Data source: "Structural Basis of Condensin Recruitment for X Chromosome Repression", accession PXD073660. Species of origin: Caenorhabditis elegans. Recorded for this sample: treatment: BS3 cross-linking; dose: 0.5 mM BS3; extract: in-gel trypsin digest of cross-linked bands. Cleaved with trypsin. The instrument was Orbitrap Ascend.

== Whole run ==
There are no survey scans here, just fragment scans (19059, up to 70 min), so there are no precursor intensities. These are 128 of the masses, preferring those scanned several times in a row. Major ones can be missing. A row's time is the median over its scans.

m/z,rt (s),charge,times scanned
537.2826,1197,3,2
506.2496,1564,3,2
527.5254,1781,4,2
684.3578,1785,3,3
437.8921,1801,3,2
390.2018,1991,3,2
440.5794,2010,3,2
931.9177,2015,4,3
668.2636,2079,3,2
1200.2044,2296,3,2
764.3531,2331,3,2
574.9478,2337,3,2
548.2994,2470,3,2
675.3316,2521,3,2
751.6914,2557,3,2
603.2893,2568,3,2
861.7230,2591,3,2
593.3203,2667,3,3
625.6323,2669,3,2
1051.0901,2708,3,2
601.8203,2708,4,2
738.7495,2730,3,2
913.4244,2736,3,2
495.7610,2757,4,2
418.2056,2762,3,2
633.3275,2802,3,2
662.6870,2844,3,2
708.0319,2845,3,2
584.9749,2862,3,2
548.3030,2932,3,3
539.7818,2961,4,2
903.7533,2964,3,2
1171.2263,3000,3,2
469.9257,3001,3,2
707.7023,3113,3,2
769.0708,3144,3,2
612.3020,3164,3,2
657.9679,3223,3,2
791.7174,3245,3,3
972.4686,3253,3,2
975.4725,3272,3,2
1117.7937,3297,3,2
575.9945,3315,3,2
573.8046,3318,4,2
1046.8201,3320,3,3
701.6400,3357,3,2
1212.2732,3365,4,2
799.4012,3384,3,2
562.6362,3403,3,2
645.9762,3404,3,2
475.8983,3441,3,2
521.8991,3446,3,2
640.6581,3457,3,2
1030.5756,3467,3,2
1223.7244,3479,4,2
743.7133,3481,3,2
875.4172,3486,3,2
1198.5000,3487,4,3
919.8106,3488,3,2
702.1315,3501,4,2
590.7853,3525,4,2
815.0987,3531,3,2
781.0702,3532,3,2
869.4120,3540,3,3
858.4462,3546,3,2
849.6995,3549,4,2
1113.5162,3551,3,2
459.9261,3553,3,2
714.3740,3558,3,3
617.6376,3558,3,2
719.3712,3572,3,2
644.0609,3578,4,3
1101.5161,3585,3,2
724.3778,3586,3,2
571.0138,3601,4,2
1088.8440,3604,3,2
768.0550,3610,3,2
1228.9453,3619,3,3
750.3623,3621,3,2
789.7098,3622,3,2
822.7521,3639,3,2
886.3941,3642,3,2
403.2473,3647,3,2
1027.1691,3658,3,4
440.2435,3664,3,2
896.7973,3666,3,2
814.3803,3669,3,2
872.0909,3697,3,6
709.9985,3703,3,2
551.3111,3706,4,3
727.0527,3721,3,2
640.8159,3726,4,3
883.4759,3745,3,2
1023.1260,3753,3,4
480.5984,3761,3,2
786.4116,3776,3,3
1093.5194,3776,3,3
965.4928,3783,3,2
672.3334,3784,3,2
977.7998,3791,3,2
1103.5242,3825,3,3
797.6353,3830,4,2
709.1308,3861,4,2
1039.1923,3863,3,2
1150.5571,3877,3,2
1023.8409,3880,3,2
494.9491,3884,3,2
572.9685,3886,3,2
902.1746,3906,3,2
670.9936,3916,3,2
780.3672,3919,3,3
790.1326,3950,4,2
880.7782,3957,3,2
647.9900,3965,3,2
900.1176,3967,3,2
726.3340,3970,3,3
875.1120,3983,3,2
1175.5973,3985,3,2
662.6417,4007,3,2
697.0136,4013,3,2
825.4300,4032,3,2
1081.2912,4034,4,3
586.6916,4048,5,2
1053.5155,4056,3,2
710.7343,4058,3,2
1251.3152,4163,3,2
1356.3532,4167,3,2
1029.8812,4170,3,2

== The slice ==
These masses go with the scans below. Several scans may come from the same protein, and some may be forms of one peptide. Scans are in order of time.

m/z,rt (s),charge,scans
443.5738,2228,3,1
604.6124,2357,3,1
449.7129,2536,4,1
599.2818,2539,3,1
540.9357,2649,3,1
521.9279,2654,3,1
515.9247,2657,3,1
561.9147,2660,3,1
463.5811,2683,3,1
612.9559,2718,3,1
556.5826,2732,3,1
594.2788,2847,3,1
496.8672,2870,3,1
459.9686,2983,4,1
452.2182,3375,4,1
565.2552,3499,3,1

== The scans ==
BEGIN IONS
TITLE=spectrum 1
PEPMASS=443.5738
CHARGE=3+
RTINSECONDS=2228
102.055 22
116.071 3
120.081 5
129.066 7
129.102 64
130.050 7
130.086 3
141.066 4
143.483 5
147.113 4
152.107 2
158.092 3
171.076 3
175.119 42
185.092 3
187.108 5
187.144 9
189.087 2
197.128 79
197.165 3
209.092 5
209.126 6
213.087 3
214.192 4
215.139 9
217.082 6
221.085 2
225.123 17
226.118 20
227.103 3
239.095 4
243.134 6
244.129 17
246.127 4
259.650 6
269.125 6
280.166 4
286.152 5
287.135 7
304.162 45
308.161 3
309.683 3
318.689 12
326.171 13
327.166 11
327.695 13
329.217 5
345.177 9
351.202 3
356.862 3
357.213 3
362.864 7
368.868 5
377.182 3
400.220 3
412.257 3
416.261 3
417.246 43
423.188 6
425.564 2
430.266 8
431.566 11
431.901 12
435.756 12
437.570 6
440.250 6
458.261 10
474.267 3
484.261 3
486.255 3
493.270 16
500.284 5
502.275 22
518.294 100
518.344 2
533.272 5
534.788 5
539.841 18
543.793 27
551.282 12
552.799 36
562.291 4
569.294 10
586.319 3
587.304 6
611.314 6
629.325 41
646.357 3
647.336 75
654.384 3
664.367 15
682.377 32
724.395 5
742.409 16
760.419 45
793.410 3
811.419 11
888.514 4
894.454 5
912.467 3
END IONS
Candidate sequences: {"ELT[-18.0106]DKIETLER": "likely, 70%", "ELTD[-18.0106]KIETLER": "unlikely, 15%"}
The site of the modification is ambiguous.
Source protein: Mitotic chromosome and X-chromosome-associated protein mix-1 (mix-1, Q09591)
Fragment assignments, assuming the first:
y1 175.119
y2 304.162
y3 417.246
y3^2 209.126
y4 518.294
y4^2 259.650
y5 647.336
y6 760.419
y7 888.514
y8^2 502.275
y9^2 543.793
y9^3 362.864
b2 243.134
b3 326.171
b5 569.294
b6 682.377
b7 811.419
b8 912.467
y1-NH3 158.092
y2-H2O 286.152
y2-NH3 287.135
y3-NH3 400.220
y4-H2O 500.284
y5-H2O 629.325
y6-H2O 742.409
y7-H2O^2 435.756
y8-H2O^2 493.270
y9-H2O^2 534.788
b2-H2O 225.123
b3-H2O 308.161
b4-H2O 423.188
b5-H2O 551.282
b6-H2O 664.367
b7-H2O 793.410
b8-H2O 894.454
a1 102.055
a2 215.139
a6 654.384
precursor-H2O^3 437.570
LT[-18.0106] internal 197.128
DK internal 244.129
T[-18.0106]DK internal 327.166
DKI internal 357.213
LT[-18.0106]DK internal 440.250
DKIE internal 486.255

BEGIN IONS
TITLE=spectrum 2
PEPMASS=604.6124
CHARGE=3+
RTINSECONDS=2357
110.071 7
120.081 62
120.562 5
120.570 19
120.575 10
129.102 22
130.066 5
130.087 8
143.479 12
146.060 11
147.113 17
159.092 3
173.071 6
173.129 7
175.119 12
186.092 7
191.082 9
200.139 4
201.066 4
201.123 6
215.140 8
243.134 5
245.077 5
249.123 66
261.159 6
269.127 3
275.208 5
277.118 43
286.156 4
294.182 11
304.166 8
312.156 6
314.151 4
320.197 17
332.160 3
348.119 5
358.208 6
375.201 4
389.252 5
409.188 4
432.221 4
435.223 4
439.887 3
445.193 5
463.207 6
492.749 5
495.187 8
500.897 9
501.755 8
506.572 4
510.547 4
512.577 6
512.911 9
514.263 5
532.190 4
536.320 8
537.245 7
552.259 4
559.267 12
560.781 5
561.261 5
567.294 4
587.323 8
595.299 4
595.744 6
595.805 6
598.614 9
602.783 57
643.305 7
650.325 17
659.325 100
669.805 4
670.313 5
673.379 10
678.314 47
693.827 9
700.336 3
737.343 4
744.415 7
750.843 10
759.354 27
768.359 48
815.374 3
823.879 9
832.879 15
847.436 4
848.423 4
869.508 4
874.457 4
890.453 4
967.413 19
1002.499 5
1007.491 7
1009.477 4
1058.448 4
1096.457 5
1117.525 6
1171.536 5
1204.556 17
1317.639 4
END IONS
Candidate sequences: {"FEW[+31.9898]LSDEEAHFNKK": "probable, 90%"}
Source protein: Mitotic chromosome and X-chromosome-associated protein mix-1 (mix-1, Q09591)
Fragment assignments:
y1 147.113
y2 275.208
y3 389.252
y4 536.320
y5 673.379
y6 744.415
y8 1002.499
y8^2 501.755
y9 1117.525
y9^2 559.267
y10 1204.556
y10^2 602.783
y11 1317.639
y11^2 659.325
y11^3 439.887
y12^2 768.359
y12^3 512.577
y13^2 832.879
b2 277.118
b3 495.187
y1-H2O 129.102
y1-NH3 130.087
y8-H2O^2 492.749
y11-H2O^2 650.325
y12-H2O^2 759.354
y13-H2O^2 823.879
a2 249.123
precursor-H2O^3 598.614
LS-CO internal 173.129
LS internal 201.123
DE internal 245.077
W[+31.9898]L-CO internal 304.166
W[+31.9898]L internal 332.160
EW[+31.9898] internal 348.119
LSDE internal 445.193
Imm-H 110.071
Imm-F 120.081
Imm-W 159.092
y12^3 iso1 512.911

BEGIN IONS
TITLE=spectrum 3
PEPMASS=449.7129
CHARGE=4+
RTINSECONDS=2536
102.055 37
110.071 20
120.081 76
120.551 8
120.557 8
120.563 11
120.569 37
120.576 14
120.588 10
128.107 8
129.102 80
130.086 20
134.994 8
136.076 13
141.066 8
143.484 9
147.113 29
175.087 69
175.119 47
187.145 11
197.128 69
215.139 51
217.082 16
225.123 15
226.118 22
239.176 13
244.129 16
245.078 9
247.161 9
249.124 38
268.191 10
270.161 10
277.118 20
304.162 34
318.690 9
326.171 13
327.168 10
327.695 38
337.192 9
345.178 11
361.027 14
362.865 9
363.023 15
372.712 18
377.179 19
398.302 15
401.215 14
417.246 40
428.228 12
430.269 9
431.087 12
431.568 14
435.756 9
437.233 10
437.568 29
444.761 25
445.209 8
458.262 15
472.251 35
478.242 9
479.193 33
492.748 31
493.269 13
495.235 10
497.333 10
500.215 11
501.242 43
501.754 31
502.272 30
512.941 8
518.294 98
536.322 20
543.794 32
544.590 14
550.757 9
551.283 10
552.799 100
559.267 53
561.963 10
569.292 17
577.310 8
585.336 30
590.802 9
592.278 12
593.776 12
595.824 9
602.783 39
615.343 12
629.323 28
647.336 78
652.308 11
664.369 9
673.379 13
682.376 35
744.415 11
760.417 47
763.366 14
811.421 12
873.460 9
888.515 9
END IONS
Against scan 2, the neutral mass is about 15.99 Da lighter. The peaks in common include scan 2's b2, y1, y4, y5, y6, y8^2, y9^2 and y10^2. Moved by the same mass: scan 2's b3 to 479.193.
Candidate sequences: {"FEW[+15.9949]LSDEEAHFNKK": "probable, 90%"}
Source protein: Mitotic chromosome and X-chromosome-associated protein mix-1 (mix-1, Q09591)
Fragment assignments:
y1 147.113
y4 536.322
y5 673.379
y5^2 337.192
y6 744.415
y6^2 372.712
y7 873.460
y7^2 437.233
y8^2 501.754
y9^2 559.267
y10^2 602.783
b2 277.118
b3 479.193
b4 592.278
y1-H2O 129.102
y1-NH3 130.086
y7-H2O^2 428.228
y8-H2O^2 492.748
y9-NH3^2 550.757
y10-H2O^2 593.776
a2 249.124
precursor-H2O^4 445.209
Imm-E 102.055
Imm-H 110.071
Imm-F 120.081

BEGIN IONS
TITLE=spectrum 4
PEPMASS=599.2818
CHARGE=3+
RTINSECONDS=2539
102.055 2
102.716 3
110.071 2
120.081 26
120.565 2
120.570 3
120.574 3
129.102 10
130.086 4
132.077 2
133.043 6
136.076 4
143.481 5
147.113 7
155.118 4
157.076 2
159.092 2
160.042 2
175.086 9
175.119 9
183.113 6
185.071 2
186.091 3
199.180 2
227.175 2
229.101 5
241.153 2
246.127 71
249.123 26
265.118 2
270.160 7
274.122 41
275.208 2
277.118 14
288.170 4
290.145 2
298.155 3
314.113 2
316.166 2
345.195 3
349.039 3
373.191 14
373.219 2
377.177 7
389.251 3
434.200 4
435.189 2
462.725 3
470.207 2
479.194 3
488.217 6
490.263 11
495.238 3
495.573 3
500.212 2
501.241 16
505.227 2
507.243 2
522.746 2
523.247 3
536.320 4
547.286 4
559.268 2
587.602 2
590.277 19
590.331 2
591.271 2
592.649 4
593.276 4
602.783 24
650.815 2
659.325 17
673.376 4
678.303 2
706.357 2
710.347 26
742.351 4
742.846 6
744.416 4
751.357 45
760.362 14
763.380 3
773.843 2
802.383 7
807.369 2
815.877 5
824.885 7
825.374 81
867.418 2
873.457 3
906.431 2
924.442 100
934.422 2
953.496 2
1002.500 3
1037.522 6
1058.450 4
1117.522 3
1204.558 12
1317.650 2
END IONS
The same neutral mass as scan 3, at another charge and at about the same time. Recurring here: that scan's b3, y1, y4, y5, y6, y7, y9^2 and y10^2.
Candidate sequences: {"FEW[+15.9949]LSDEEAHFNKK": "probable, 90%"}
Source protein: Mitotic chromosome and X-chromosome-associated protein mix-1 (mix-1, Q09591)
Fragment assignments:
y1 147.113
y2 275.208
y3 389.251
y4 536.320
y5 673.376
y6 744.416
y7 873.457
y8 1002.500
y9 1117.522
y9^2 559.268
y10 1204.558
y10^2 602.783
y11 1317.650
y11^2 659.325
y12^2 760.362
y12^3 507.243
y13^2 824.885
b2 277.118
b3 479.194
y1-H2O 129.102
y1-NH3 130.086
y11-NH3^2 650.815
y12-H2O^2 751.357
y13-H2O^2 815.877
a2 249.123
precursor-H2O^3 593.276
Imm-E 102.055
Imm-H 110.071
Imm-F 120.081
Imm-W 159.092

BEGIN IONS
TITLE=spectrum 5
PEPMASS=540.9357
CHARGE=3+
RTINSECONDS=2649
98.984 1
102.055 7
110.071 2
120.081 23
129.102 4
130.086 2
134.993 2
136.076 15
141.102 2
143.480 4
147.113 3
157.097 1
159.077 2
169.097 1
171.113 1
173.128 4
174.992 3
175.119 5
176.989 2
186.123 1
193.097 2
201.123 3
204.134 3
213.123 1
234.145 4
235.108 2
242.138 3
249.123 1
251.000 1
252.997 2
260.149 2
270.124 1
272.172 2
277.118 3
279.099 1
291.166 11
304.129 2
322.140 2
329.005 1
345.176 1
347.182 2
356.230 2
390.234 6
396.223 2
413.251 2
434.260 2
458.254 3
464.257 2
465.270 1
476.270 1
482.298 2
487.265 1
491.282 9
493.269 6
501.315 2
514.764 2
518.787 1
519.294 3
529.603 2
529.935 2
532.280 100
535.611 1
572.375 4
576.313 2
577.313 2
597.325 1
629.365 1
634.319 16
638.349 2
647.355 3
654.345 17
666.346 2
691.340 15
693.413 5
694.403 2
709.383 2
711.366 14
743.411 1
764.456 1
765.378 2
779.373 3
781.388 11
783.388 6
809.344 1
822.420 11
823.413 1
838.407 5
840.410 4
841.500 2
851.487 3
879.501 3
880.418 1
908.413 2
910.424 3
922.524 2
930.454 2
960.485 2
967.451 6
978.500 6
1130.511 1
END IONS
Candidate sequences: unknown

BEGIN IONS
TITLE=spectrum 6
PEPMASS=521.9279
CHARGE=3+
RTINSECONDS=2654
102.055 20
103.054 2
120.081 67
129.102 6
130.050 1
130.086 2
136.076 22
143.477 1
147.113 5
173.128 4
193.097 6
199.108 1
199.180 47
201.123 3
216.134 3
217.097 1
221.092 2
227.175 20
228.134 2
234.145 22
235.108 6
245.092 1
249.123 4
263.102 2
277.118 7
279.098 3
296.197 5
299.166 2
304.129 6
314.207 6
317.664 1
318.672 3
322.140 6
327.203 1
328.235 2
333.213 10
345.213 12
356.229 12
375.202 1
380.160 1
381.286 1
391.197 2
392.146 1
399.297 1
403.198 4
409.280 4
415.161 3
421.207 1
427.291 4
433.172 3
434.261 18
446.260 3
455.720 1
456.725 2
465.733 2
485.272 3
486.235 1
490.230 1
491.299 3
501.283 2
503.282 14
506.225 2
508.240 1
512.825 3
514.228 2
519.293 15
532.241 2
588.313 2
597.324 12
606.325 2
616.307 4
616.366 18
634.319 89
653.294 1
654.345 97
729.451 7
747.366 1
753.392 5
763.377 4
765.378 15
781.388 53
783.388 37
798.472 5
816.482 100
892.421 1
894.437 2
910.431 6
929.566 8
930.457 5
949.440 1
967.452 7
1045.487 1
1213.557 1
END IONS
Candidate sequences: {"KGGLYDFEGYTVSK": "confident, 99%"}
Source protein: Mitotic chromosome and X-chromosome-associated protein mix-1 (mix-1, Q09591)
Fragment assignments:
y1 147.113
y2 234.145
y3 333.213
y4 434.261
y5 597.324
y5^2 299.166
y6 654.345
y7 783.388
y8 930.457
y8^2 465.733
y9 1045.487
b4 356.229
b5 519.293
b6 634.319
b6^2 317.664
b7 781.388
b7^2 391.197
b8 910.431
b8^2 455.720
b9 967.452
y1-H2O 129.102
y1-NH3 130.086
y2-H2O 216.134
y6-H2O^2 318.672
y7-H2O 765.378
y8-H2O^2 456.725
b5-H2O 501.283
b6-H2O 616.307
b7-H2O 763.377
b8-H2O 892.421
b9-H2O 949.440
b11-H2O 1213.557
a4 328.235
a5 491.299
a6 606.325
a7 753.392
TV-CO internal 173.128
GY-CO internal 193.097
TV internal 201.123
GY internal 221.092
GGL internal 228.134
DF-CO internal 235.108
FE-CO internal 249.123
DF internal 263.102
FE internal 277.118
YD internal 279.098
GYT-H2O internal 304.129
GYT internal 322.140
DFE internal 392.146
GYTV internal 421.207
Imm-E 102.055
Imm-F 120.081
Imm-Y 136.076

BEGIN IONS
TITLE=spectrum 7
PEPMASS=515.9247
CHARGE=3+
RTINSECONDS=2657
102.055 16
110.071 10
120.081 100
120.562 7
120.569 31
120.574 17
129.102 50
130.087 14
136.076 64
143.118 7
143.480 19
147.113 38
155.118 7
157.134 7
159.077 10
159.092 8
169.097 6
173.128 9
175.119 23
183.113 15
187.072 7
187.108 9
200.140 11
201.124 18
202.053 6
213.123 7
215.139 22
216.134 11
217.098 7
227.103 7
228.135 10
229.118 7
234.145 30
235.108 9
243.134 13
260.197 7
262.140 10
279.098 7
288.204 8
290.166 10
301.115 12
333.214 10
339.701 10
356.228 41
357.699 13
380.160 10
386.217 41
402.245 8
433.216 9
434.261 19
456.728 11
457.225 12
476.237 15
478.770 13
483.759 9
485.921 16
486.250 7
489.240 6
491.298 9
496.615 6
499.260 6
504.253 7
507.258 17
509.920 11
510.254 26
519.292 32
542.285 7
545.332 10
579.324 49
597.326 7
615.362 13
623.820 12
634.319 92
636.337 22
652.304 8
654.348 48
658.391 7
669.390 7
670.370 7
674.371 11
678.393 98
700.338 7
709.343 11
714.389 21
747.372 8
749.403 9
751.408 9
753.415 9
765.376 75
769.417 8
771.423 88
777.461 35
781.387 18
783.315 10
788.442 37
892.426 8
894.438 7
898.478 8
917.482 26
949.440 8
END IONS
Relative to scan 6, the neutral mass is about 18.01 Da lighter. Recurring here: scan 6's b6, b7, y1, y2, y3, y4, y5 and y6. Shifted by that mass, divided by the ion's charge: that scan's b8 to 892.426, b9 to 949.440, y7 to 765.376, y8^2 to 456.728.
Candidate sequences: {"KGGLYDFE[-18.0106]GYTVSK": "probable, 90%"}
Source protein: Mitotic chromosome and X-chromosome-associated protein mix-1 (mix-1, Q09591)
Fragment assignments:
y1 147.113
y2 234.145
y3 333.214
y4 434.261
y5 597.326
y6 654.348
y7 765.376
y8^2 456.728
y11^2 652.304
y13^2 709.343
b4 356.228
b5 519.292
b6 634.319
b7 781.387
b8 892.426
b9 949.440
b13^2 700.338
y1-H2O 129.102
y1-NH3 130.087
y2-H2O 216.134
y5-H2O^2 290.166
y6-H2O 636.337
y7-H2O 747.372
y8-H2O 894.438
b2-NH3 169.097
a5 491.298
precursor-H2O^3 509.920
precursor-NH3^3 510.254
TV-CO internal 173.128
TV-H2O internal 183.113
VS internal 187.108
TV internal 201.124
GGL internal 228.135
YD internal 279.098
Imm-F 120.081
Imm-Y 136.076
y8^2 iso1 457.225

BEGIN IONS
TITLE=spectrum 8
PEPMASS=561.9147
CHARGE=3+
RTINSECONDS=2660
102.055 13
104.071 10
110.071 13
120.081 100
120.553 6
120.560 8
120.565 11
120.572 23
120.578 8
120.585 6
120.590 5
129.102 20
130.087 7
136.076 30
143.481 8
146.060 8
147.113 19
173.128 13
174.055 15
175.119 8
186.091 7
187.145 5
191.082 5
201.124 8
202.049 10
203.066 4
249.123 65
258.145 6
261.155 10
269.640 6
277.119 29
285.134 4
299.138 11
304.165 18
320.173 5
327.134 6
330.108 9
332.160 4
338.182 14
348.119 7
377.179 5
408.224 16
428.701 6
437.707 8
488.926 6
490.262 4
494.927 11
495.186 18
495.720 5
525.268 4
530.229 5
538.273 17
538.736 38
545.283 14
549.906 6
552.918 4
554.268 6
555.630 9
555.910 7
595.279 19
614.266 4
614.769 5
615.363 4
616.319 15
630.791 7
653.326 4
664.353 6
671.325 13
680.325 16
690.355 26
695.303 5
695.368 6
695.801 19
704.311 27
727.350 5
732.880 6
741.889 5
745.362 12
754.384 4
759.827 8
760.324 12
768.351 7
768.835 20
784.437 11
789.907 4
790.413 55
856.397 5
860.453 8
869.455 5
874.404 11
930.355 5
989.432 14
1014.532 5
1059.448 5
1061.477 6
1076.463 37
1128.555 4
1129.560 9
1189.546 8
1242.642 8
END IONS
Relative to scan 2, this peptide measures about 128.09 Da lighter. Shared peaks include that scan's b2, b3 and y1. Moved by the same mass: scan 2's y3 to 261.155 (y2 here), y4 to 408.224 (y3 here), y5 to 545.283 (y4 here), y6 to 616.319 (y5 here), y8 to 874.404 (y7 here).
Candidate sequences: {"FEW[+31.9898]LSDEEAHFNK": "probable, 90%"}
Source protein: Mitotic chromosome and X-chromosome-associated protein mix-1 (mix-1, Q09591)
Fragment assignments:
y1 147.113
y2 261.155
y3 408.224
y4 545.283
y5 616.319
y6 745.362
y7 874.404
y7^2 437.707
y8 989.432
y9 1076.463
y9^2 538.736
y10 1189.546
y10^2 595.279
y11^2 704.311
y12^2 768.835
b2 277.119
b3 495.186
b5 695.303
y1-H2O 129.102
y1-NH3 130.087
y6-H2O 727.350
y7-H2O 856.397
y7-H2O^2 428.701
y11-NH3^2 695.801
y12-H2O^2 759.827
a2 249.123
precursor-H2O^3 555.910
LS-CO internal 173.128
LS internal 201.124
SD internal 203.066
HF internal 285.134
W[+31.9898]L-CO internal 304.165
EW[+31.9898]-H2O internal 330.108
W[+31.9898]L internal 332.160
EW[+31.9898] internal 348.119
Imm-E 102.055
Imm-H 110.071
Imm-F 120.081
y12-H2O^2 iso1 760.324

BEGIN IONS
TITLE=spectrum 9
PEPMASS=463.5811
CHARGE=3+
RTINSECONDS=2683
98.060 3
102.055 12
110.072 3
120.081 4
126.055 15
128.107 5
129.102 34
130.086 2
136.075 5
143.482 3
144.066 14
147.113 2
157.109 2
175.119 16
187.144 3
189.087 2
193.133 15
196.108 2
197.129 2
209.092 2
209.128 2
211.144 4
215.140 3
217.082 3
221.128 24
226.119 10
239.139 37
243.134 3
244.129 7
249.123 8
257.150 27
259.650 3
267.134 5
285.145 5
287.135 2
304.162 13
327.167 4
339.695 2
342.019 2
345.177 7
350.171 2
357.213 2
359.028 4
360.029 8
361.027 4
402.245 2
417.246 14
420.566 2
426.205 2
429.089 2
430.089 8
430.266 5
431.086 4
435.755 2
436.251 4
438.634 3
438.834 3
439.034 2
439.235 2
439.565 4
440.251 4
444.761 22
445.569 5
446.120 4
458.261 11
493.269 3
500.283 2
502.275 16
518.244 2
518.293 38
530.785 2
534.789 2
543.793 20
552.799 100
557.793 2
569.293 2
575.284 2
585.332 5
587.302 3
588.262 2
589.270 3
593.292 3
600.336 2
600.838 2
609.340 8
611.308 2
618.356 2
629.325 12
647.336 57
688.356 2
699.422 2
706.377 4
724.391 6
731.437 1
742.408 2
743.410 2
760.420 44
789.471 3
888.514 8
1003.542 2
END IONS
Candidate sequences: {"[+42.0106]-ELTDKIETLER": "probable, 85%"}
Source protein: Mitotic chromosome and X-chromosome-associated protein mix-1 (mix-1, Q09591)
Fragment assignments:
y1 175.119
y2 304.162
y3 417.246
y3^2 209.128
y4 518.293
y4^2 259.650
y5 647.336
y6 760.420
y7 888.514
y7^2 444.761
y8 1003.542
y8^2 502.275
y9^2 552.799
y10^2 609.340
b2 285.145
y1-H2O 157.109
y2-NH3 287.135
y4-H2O 500.283
y7-H2O^2 435.755
y7-NH3^2 436.251
y8-H2O^2 493.269
y9-H2O^2 543.793
y10-H2O^2 600.336
b2-H2O 267.134
b5-H2O 611.308
b6-H2O 724.391
a1 144.066
a2 257.150
LT-CO internal 187.144
TD-CO internal 189.087
LT-H2O internal 197.129
LT internal 215.140
TD internal 217.082
IE internal 243.134
DK internal 244.129
TDK-H2O internal 327.167
TDK internal 345.177
DKI internal 357.213
LTDK internal 458.261
Imm-E 102.055
y10-H2O^2 iso1 600.838

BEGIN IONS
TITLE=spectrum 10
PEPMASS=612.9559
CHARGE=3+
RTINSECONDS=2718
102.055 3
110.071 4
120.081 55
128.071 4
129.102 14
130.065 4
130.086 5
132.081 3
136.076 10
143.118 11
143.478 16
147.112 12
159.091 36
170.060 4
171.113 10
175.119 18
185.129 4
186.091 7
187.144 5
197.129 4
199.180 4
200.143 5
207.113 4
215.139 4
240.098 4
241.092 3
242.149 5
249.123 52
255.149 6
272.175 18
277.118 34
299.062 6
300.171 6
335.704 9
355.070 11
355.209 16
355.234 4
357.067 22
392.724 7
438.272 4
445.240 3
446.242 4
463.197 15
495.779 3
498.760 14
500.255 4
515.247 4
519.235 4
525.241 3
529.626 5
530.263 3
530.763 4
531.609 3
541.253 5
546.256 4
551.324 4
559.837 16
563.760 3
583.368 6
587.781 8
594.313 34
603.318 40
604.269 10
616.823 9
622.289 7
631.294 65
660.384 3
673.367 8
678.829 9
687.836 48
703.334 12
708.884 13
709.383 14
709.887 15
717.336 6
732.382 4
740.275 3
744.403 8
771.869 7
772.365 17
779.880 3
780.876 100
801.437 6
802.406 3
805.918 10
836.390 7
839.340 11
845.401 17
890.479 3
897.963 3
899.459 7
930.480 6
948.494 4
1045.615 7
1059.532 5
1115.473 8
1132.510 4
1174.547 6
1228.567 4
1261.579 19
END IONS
Candidate sequences: {"FEWLSDEEAH[+57.0215]FNKK": "unlikely, 25%", "FEWLSDEEAHFNK[+57.0215]K": "unlikely, 25%", "FEWLSDEE[+57.0215]AHFNKK": "unlikely, 20%"}
The site of the modification is ambiguous.
Source protein: Mitotic chromosome and X-chromosome-associated protein mix-1 (mix-1, Q09591), if the peptide is right
Fragment assignments, assuming the first:
y1 147.112
y6 801.437
y7 930.480
y8^2 530.263
y9 1174.547
y9^2 587.781
y10 1261.579
y10^2 631.294
y11^2 687.836
y12^2 780.876
y13^2 845.401
b2 277.118
b3 463.197
y1-H2O 129.102
y1-NH3 130.086
y10-H2O^2 622.289
y11-H2O^2 678.829
y12-H2O^2 771.869
y12-NH3^2 772.365
y13-H2O^2 836.390
a2 249.123
WL-CO internal 272.175
WL internal 300.171
Imm-E 102.055
Imm-H 110.071
Imm-F 120.081
Imm-W 159.091
y8^2 iso1 530.763

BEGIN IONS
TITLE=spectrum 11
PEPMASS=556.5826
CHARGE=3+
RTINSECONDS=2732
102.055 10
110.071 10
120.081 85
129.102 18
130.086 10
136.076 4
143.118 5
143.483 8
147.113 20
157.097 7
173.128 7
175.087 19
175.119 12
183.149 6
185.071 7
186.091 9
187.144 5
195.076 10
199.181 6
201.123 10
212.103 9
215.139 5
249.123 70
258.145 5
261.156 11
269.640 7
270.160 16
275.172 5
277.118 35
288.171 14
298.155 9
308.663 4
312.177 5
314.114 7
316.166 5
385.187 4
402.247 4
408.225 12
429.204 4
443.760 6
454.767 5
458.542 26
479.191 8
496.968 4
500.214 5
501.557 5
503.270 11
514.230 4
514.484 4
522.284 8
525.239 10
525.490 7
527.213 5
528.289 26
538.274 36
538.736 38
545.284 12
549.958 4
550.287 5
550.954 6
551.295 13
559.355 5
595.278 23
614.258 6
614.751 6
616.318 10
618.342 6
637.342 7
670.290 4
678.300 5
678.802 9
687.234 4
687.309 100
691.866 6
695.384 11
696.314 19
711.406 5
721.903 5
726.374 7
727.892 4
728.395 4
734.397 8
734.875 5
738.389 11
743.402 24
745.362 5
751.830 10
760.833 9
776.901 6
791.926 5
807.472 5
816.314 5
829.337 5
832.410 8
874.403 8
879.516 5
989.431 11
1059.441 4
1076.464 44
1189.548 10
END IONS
Compared with scan 3, this peptide measures about 128.10 Da lighter. Shared peaks include scan 3's b2, b3 and y1. Moved by the same mass, divided by the ion's charge: that scan's y4 to 408.225 (y3 here), y5 to 545.284 (y4 here), y6 to 616.318 (y5 here), y6^2 to 308.663 (y5^2 here), y7 to 745.362 (y6 here).
Candidate sequences: {"FEW[+15.9949]LSDEEAHFNK": "probable, 90%"}
Source protein: Mitotic chromosome and X-chromosome-associated protein mix-1 (mix-1, Q09591)
Fragment assignments:
y1 147.113
y2 261.156
y3 408.225
y4 545.284
y5 616.318
y5^2 308.663
y6 745.362
y7 874.403
y8 989.431
y9 1076.464
y9^2 538.736
y10 1189.548
y10^2 595.278
y11^2 696.314
y12^2 760.833
b2 277.118
b3 479.191
y1-H2O 129.102
y1-NH3 130.086
y9-NH3 1059.441
y11-H2O^2 687.309
y12-H2O^2 751.830
a2 249.123
LS-CO internal 173.128
LS internal 201.123
W[+15.9949]L-CO internal 288.171
W[+15.9949]L internal 316.166
Imm-E 102.055
Imm-H 110.071
Imm-F 120.081

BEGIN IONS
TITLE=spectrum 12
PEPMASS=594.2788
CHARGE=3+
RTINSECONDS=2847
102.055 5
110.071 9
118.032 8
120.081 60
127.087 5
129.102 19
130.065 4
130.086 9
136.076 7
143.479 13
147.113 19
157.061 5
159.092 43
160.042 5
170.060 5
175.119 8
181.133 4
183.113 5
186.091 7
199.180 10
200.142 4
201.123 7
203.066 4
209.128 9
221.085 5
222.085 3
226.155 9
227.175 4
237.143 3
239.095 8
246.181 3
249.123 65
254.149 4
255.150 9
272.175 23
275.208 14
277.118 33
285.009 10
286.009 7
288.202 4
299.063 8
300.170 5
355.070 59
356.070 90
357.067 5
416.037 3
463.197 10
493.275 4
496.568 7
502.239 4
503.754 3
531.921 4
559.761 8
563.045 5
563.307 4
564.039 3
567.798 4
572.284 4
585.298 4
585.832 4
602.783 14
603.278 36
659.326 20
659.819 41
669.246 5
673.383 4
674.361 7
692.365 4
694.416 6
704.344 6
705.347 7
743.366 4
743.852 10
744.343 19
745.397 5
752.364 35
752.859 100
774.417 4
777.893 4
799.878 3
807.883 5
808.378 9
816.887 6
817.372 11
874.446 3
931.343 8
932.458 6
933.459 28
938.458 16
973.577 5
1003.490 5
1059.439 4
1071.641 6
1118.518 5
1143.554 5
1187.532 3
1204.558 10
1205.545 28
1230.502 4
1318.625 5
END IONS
Against scan 4, this peptide measures about 15.01 Da lighter. Recurring here: scan 4's b2, y1 and y2. Moved by the same mass, divided by the ion's charge: that scan's y12^2 to 752.859, y13^2 to 817.372.
Candidate sequences: {"FEWLSDEEAHFN[+0.9840]KK": "probable, 95%"}
Source protein: Mitotic chromosome and X-chromosome-associated protein mix-1 (mix-1, Q09591)
Fragment assignments:
y1 147.113
y2 275.208
y5 674.361
y6 745.397
y7 874.446
y8 1003.490
y8^2 502.239
y9 1118.518
y9^2 559.761
y10 1205.545
y10^2 603.278
y11 1318.625
y11^2 659.819
y12^2 752.859
y13^2 817.372
b2 277.118
b3 463.197
y1-H2O 129.102
y1-NH3 130.086
y10-H2O 1187.532
y12-H2O^2 743.852
y12-NH3^2 744.343
y13-H2O^2 808.378
a2 249.123
LS-H2O internal 183.113
LS internal 201.123
SD internal 203.066
WL-CO internal 272.175
WL internal 300.170
Imm-E 102.055
Imm-H 110.071
Imm-F 120.081
Imm-W 159.092

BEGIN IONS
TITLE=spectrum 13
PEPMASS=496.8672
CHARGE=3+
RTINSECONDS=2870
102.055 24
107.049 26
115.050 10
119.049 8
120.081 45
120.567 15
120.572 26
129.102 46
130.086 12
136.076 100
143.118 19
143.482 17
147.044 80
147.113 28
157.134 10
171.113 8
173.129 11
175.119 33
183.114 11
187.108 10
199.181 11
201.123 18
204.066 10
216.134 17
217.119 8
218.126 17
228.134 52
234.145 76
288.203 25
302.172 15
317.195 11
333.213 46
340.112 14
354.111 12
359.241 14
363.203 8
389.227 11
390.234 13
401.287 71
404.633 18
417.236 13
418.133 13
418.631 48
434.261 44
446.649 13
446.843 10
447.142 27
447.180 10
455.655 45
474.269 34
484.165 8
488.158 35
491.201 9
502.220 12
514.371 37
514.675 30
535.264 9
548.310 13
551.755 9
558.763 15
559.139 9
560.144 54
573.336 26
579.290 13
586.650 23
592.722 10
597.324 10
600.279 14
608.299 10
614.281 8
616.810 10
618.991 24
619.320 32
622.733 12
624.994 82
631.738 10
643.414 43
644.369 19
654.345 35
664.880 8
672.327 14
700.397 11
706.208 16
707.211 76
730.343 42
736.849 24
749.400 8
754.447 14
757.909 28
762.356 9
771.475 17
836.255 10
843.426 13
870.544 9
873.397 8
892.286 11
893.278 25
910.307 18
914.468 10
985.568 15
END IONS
Relative to scan 6, this peptide measures about 75.18 Da lighter. Recurring here: scan 6's y1, y2, y3, y4, y5 and y6. Shifted by that mass: scan 6's b6 to 559.139 (b5 here), b7 to 706.208 (b6 here).
Candidate sequences: {"GGLYDFEGYTVSK with an iron(III) ion in place of three protons (+52.911 Da) (unlocalised)": "probable, 90%"}
Source protein: Mitotic chromosome and X-chromosome-associated protein mix-1 (mix-1, Q09591)
Fragment assignments:
y1 147.113
y2 234.145
y3 333.213
y4 434.261
y5 597.324
y6 654.345
b2 115.050
b3 228.134
b5 559.139
b6 706.208
y1-H2O 129.102
y1-NH3 130.086
y2-H2O 216.134
y2-NH3 217.119
y4-NH3 417.236
Imm-E 102.055
Imm-F 120.081
Imm-Y 136.076

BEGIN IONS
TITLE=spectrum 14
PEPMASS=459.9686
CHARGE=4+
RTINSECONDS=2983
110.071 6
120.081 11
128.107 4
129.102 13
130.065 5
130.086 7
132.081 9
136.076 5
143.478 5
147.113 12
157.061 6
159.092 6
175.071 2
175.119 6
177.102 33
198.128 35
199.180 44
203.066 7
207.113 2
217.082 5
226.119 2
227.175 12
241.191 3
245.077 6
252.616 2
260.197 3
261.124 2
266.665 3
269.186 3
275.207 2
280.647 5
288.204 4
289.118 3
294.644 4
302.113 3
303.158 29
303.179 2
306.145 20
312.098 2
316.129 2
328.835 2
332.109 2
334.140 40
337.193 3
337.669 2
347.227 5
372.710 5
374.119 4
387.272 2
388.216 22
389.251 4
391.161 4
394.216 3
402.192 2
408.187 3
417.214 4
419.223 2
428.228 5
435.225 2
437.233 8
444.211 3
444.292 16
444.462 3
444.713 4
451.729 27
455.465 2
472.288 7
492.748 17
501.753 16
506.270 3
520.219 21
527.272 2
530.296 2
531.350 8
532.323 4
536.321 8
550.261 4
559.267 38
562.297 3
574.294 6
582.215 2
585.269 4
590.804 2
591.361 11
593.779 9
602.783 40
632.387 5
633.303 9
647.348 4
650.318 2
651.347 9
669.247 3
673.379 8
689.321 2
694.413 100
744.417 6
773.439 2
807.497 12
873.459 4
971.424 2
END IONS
Compared with scan 2, the neutral mass is about 25.03 Da heavier. Recurring here: scan 2's y2, y3, y4, y5, y6, y8^2, y9^2 and y10^2. Moved by the same mass: that scan's b3 to 520.219.
Candidate sequences: {"[+57.0215]-FEWLSDEEAHFNKK": "possible, 55%", "FE[+57.0215]WLSDEEAHFNKK": "unlikely, 20%"}
The site of the modification is ambiguous.
Source protein: Mitotic chromosome and X-chromosome-associated protein mix-1 (mix-1, Q09591), if the peptide is right
Fragment assignments, assuming the first:
y1 147.113
y2 275.207
y3 389.251
y4 536.321
y5 673.379
y5^2 337.193
y6 744.417
y6^2 372.710
y7 873.459
y7^2 437.233
y8^2 501.753
y9^2 559.267
y10^2 602.783
y10^3 402.192
b2 334.140
b3 520.219
b4 633.303
y1-H2O 129.102
y1-NH3 130.086
y7-H2O^2 428.228
y8-H2O^2 492.748
y9-H2O^2 550.261
y10-H2O^2 593.779
y11-H2O^2 650.318
b2-H2O 316.129
a1 177.102
a2 306.145
precursor-H2O^4 455.465
SDE internal 332.109
DEE internal 374.119
HFNK internal 527.272
Imm-H 110.071
Imm-F 120.081
Imm-W 159.092

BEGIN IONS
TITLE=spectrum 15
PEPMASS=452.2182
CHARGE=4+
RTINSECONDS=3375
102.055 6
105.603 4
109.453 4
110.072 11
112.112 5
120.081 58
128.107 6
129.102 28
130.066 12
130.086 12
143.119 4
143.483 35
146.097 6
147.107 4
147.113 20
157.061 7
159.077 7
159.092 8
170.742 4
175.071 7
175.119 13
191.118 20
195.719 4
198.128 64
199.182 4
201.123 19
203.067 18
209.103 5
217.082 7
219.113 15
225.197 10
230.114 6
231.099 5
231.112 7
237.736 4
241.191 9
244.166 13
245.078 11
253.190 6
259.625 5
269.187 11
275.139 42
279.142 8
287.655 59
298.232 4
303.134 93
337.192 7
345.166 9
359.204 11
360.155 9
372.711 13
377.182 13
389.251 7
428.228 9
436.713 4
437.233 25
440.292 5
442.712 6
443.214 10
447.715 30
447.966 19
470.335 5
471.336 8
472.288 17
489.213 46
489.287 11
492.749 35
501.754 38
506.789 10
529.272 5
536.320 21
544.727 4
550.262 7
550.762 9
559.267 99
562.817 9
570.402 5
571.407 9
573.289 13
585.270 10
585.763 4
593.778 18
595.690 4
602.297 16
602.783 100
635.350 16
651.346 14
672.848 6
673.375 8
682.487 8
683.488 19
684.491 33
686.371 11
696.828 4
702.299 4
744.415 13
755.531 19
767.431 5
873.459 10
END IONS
Relative to scan 2, the neutral mass is about 5.97 Da lighter. The peaks in common include scan 2's y1, y3, y4, y5, y6, y8^2, y9^2 and y10^2. Moved by the same mass: scan 2's b3 to 489.213.
Candidate sequences: {"[+26.0157]-FEWLSDEEAHFNKK": "probable, 85%"}
Source protein: Mitotic chromosome and X-chromosome-associated protein mix-1 (mix-1, Q09591)
Fragment assignments:
y1 147.113
y3 389.251
y4 536.320
y5 673.375
y5^2 337.192
y6 744.415
y6^2 372.711
y7 873.459
y7^2 437.233
y8^2 501.754
y9^2 559.267
y10^2 602.783
b2 303.134
b3 489.213
b4 602.297
y1-H2O 129.102
y1-NH3 130.086
y7-H2O^2 428.228
y8-H2O^2 492.749
y9-H2O^2 550.262
y10-H2O^2 593.778
a1 146.097
a2 275.139
precursor-H2O^4 447.715
precursor-NH3^4 447.966
SD-CO internal 175.071
LS internal 201.123
SD internal 203.067
AH internal 209.103
DE-CO internal 217.082
DE internal 245.078
Imm-E 102.055
Imm-H 110.072
Imm-F 120.081
Imm-W 159.092
y9-H2O^2 iso1 550.762

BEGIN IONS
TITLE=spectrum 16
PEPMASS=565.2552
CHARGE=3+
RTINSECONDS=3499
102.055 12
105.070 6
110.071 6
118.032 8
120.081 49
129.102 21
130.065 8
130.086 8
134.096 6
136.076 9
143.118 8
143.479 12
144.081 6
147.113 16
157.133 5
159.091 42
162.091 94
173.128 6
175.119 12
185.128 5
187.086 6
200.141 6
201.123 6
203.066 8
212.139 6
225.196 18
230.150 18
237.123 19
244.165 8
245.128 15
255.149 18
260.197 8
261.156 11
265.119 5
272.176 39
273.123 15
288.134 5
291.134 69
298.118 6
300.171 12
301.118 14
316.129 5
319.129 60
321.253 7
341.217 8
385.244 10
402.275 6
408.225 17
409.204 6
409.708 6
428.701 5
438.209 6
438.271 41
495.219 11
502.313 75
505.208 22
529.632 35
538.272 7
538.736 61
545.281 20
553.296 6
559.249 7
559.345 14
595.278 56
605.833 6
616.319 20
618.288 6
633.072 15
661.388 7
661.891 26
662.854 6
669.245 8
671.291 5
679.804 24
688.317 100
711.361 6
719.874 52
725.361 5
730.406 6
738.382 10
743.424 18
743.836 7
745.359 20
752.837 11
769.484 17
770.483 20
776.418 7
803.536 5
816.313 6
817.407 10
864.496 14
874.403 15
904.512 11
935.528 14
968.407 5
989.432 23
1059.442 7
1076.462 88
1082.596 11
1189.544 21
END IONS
Compared with scan 8, the neutral mass is about 10.02 Da heavier. Recurring here: scan 8's y5, y6, y7, y8, y9, y9^2, y10 and y10^2. Moved by the same mass: scan 8's b3 to 505.208.
Candidate sequences: {"[+42.0106]-FEWLSDEEAHFNK": "likely, 75%"}
Source protein: Mitotic chromosome and X-chromosome-associated protein mix-1 (mix-1, Q09591), if the peptide is right
Fragment assignments:
y1 147.113
y2 261.156
y3 408.225
y4 545.281
y5 616.319
y6 745.359
y7 874.403
y8 989.432
y8^2 495.219
y9 1076.462
y9^2 538.736
y10 1189.544
y10^2 595.278
y11^2 688.317
y12^2 752.837
b2 319.129
b3 505.208
b4 618.288
y1-H2O 129.102
y1-NH3 130.086
y7-H2O^2 428.701
y9-NH3 1059.442
y11-NH3^2 679.804
y12-H2O^2 743.836
b2-H2O 301.118
a1 162.091
a2 291.134
precursor-H2O^3 559.249
LS-CO internal 173.128
LS internal 201.123
SD internal 203.066
WL-CO internal 272.176
EW-CO internal 288.134
EW-H2O internal 298.118
WL internal 300.171
EW internal 316.129
Imm-E 102.055
Imm-H 110.071
Imm-F 120.081
Imm-W 159.091

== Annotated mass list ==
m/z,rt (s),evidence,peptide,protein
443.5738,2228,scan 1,ELT[-18.0106]DKIETLER (site uncertain),mix-1
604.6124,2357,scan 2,FEW[+31.9898]LSDEEAHFNKK,mix-1
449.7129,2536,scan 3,FEW[+15.9949]LSDEEAHFNKK,mix-1
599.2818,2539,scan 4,FEW[+15.9949]LSDEEAHFNKK,mix-1
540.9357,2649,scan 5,unlabelled,-
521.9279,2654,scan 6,KGGLYDFEGYTVSK,mix-1
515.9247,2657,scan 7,KGGLYDFE[-18.0106]GYTVSK,mix-1
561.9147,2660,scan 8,FEW[+31.9898]LSDEEAHFNK,mix-1
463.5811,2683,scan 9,[+42.0106]-ELTDKIETLER,mix-1
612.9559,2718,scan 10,FEWLSDEEAH[+57.0215]FNKK (only a guess),"mix-1, if the peptide is right"
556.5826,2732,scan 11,FEW[+15.9949]LSDEEAHFNK,mix-1
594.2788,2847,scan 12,FEWLSDEEAHFN[+0.9840]KK,mix-1
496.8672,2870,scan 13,GGLYDFEGYTVSK with an iron(III) ion in place of three protons (+52.911 Da); the site is not settled,mix-1
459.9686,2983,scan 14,[+57.0215]-FEWLSDEEAHFNKK (uncertain),"mix-1, if the peptide is right"
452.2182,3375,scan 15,[+26.0157]-FEWLSDEEAHFNKK,mix-1
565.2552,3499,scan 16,[+42.0106]-FEWLSDEEAHFNK (uncertain),"mix-1, if the peptide is right"

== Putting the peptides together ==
- Scans 1, 2, 3, 4, 6, 7, 8, 9, 11, 12, 13 and 15: 5 peptides of Mitotic chromosome and X-chromosome-associated protein mix-1 (mix-1, Q09591). These scans cover residues 953-979 and 986-996 of its 1244 residues. Scans 10, 14 and 16 may belong here too.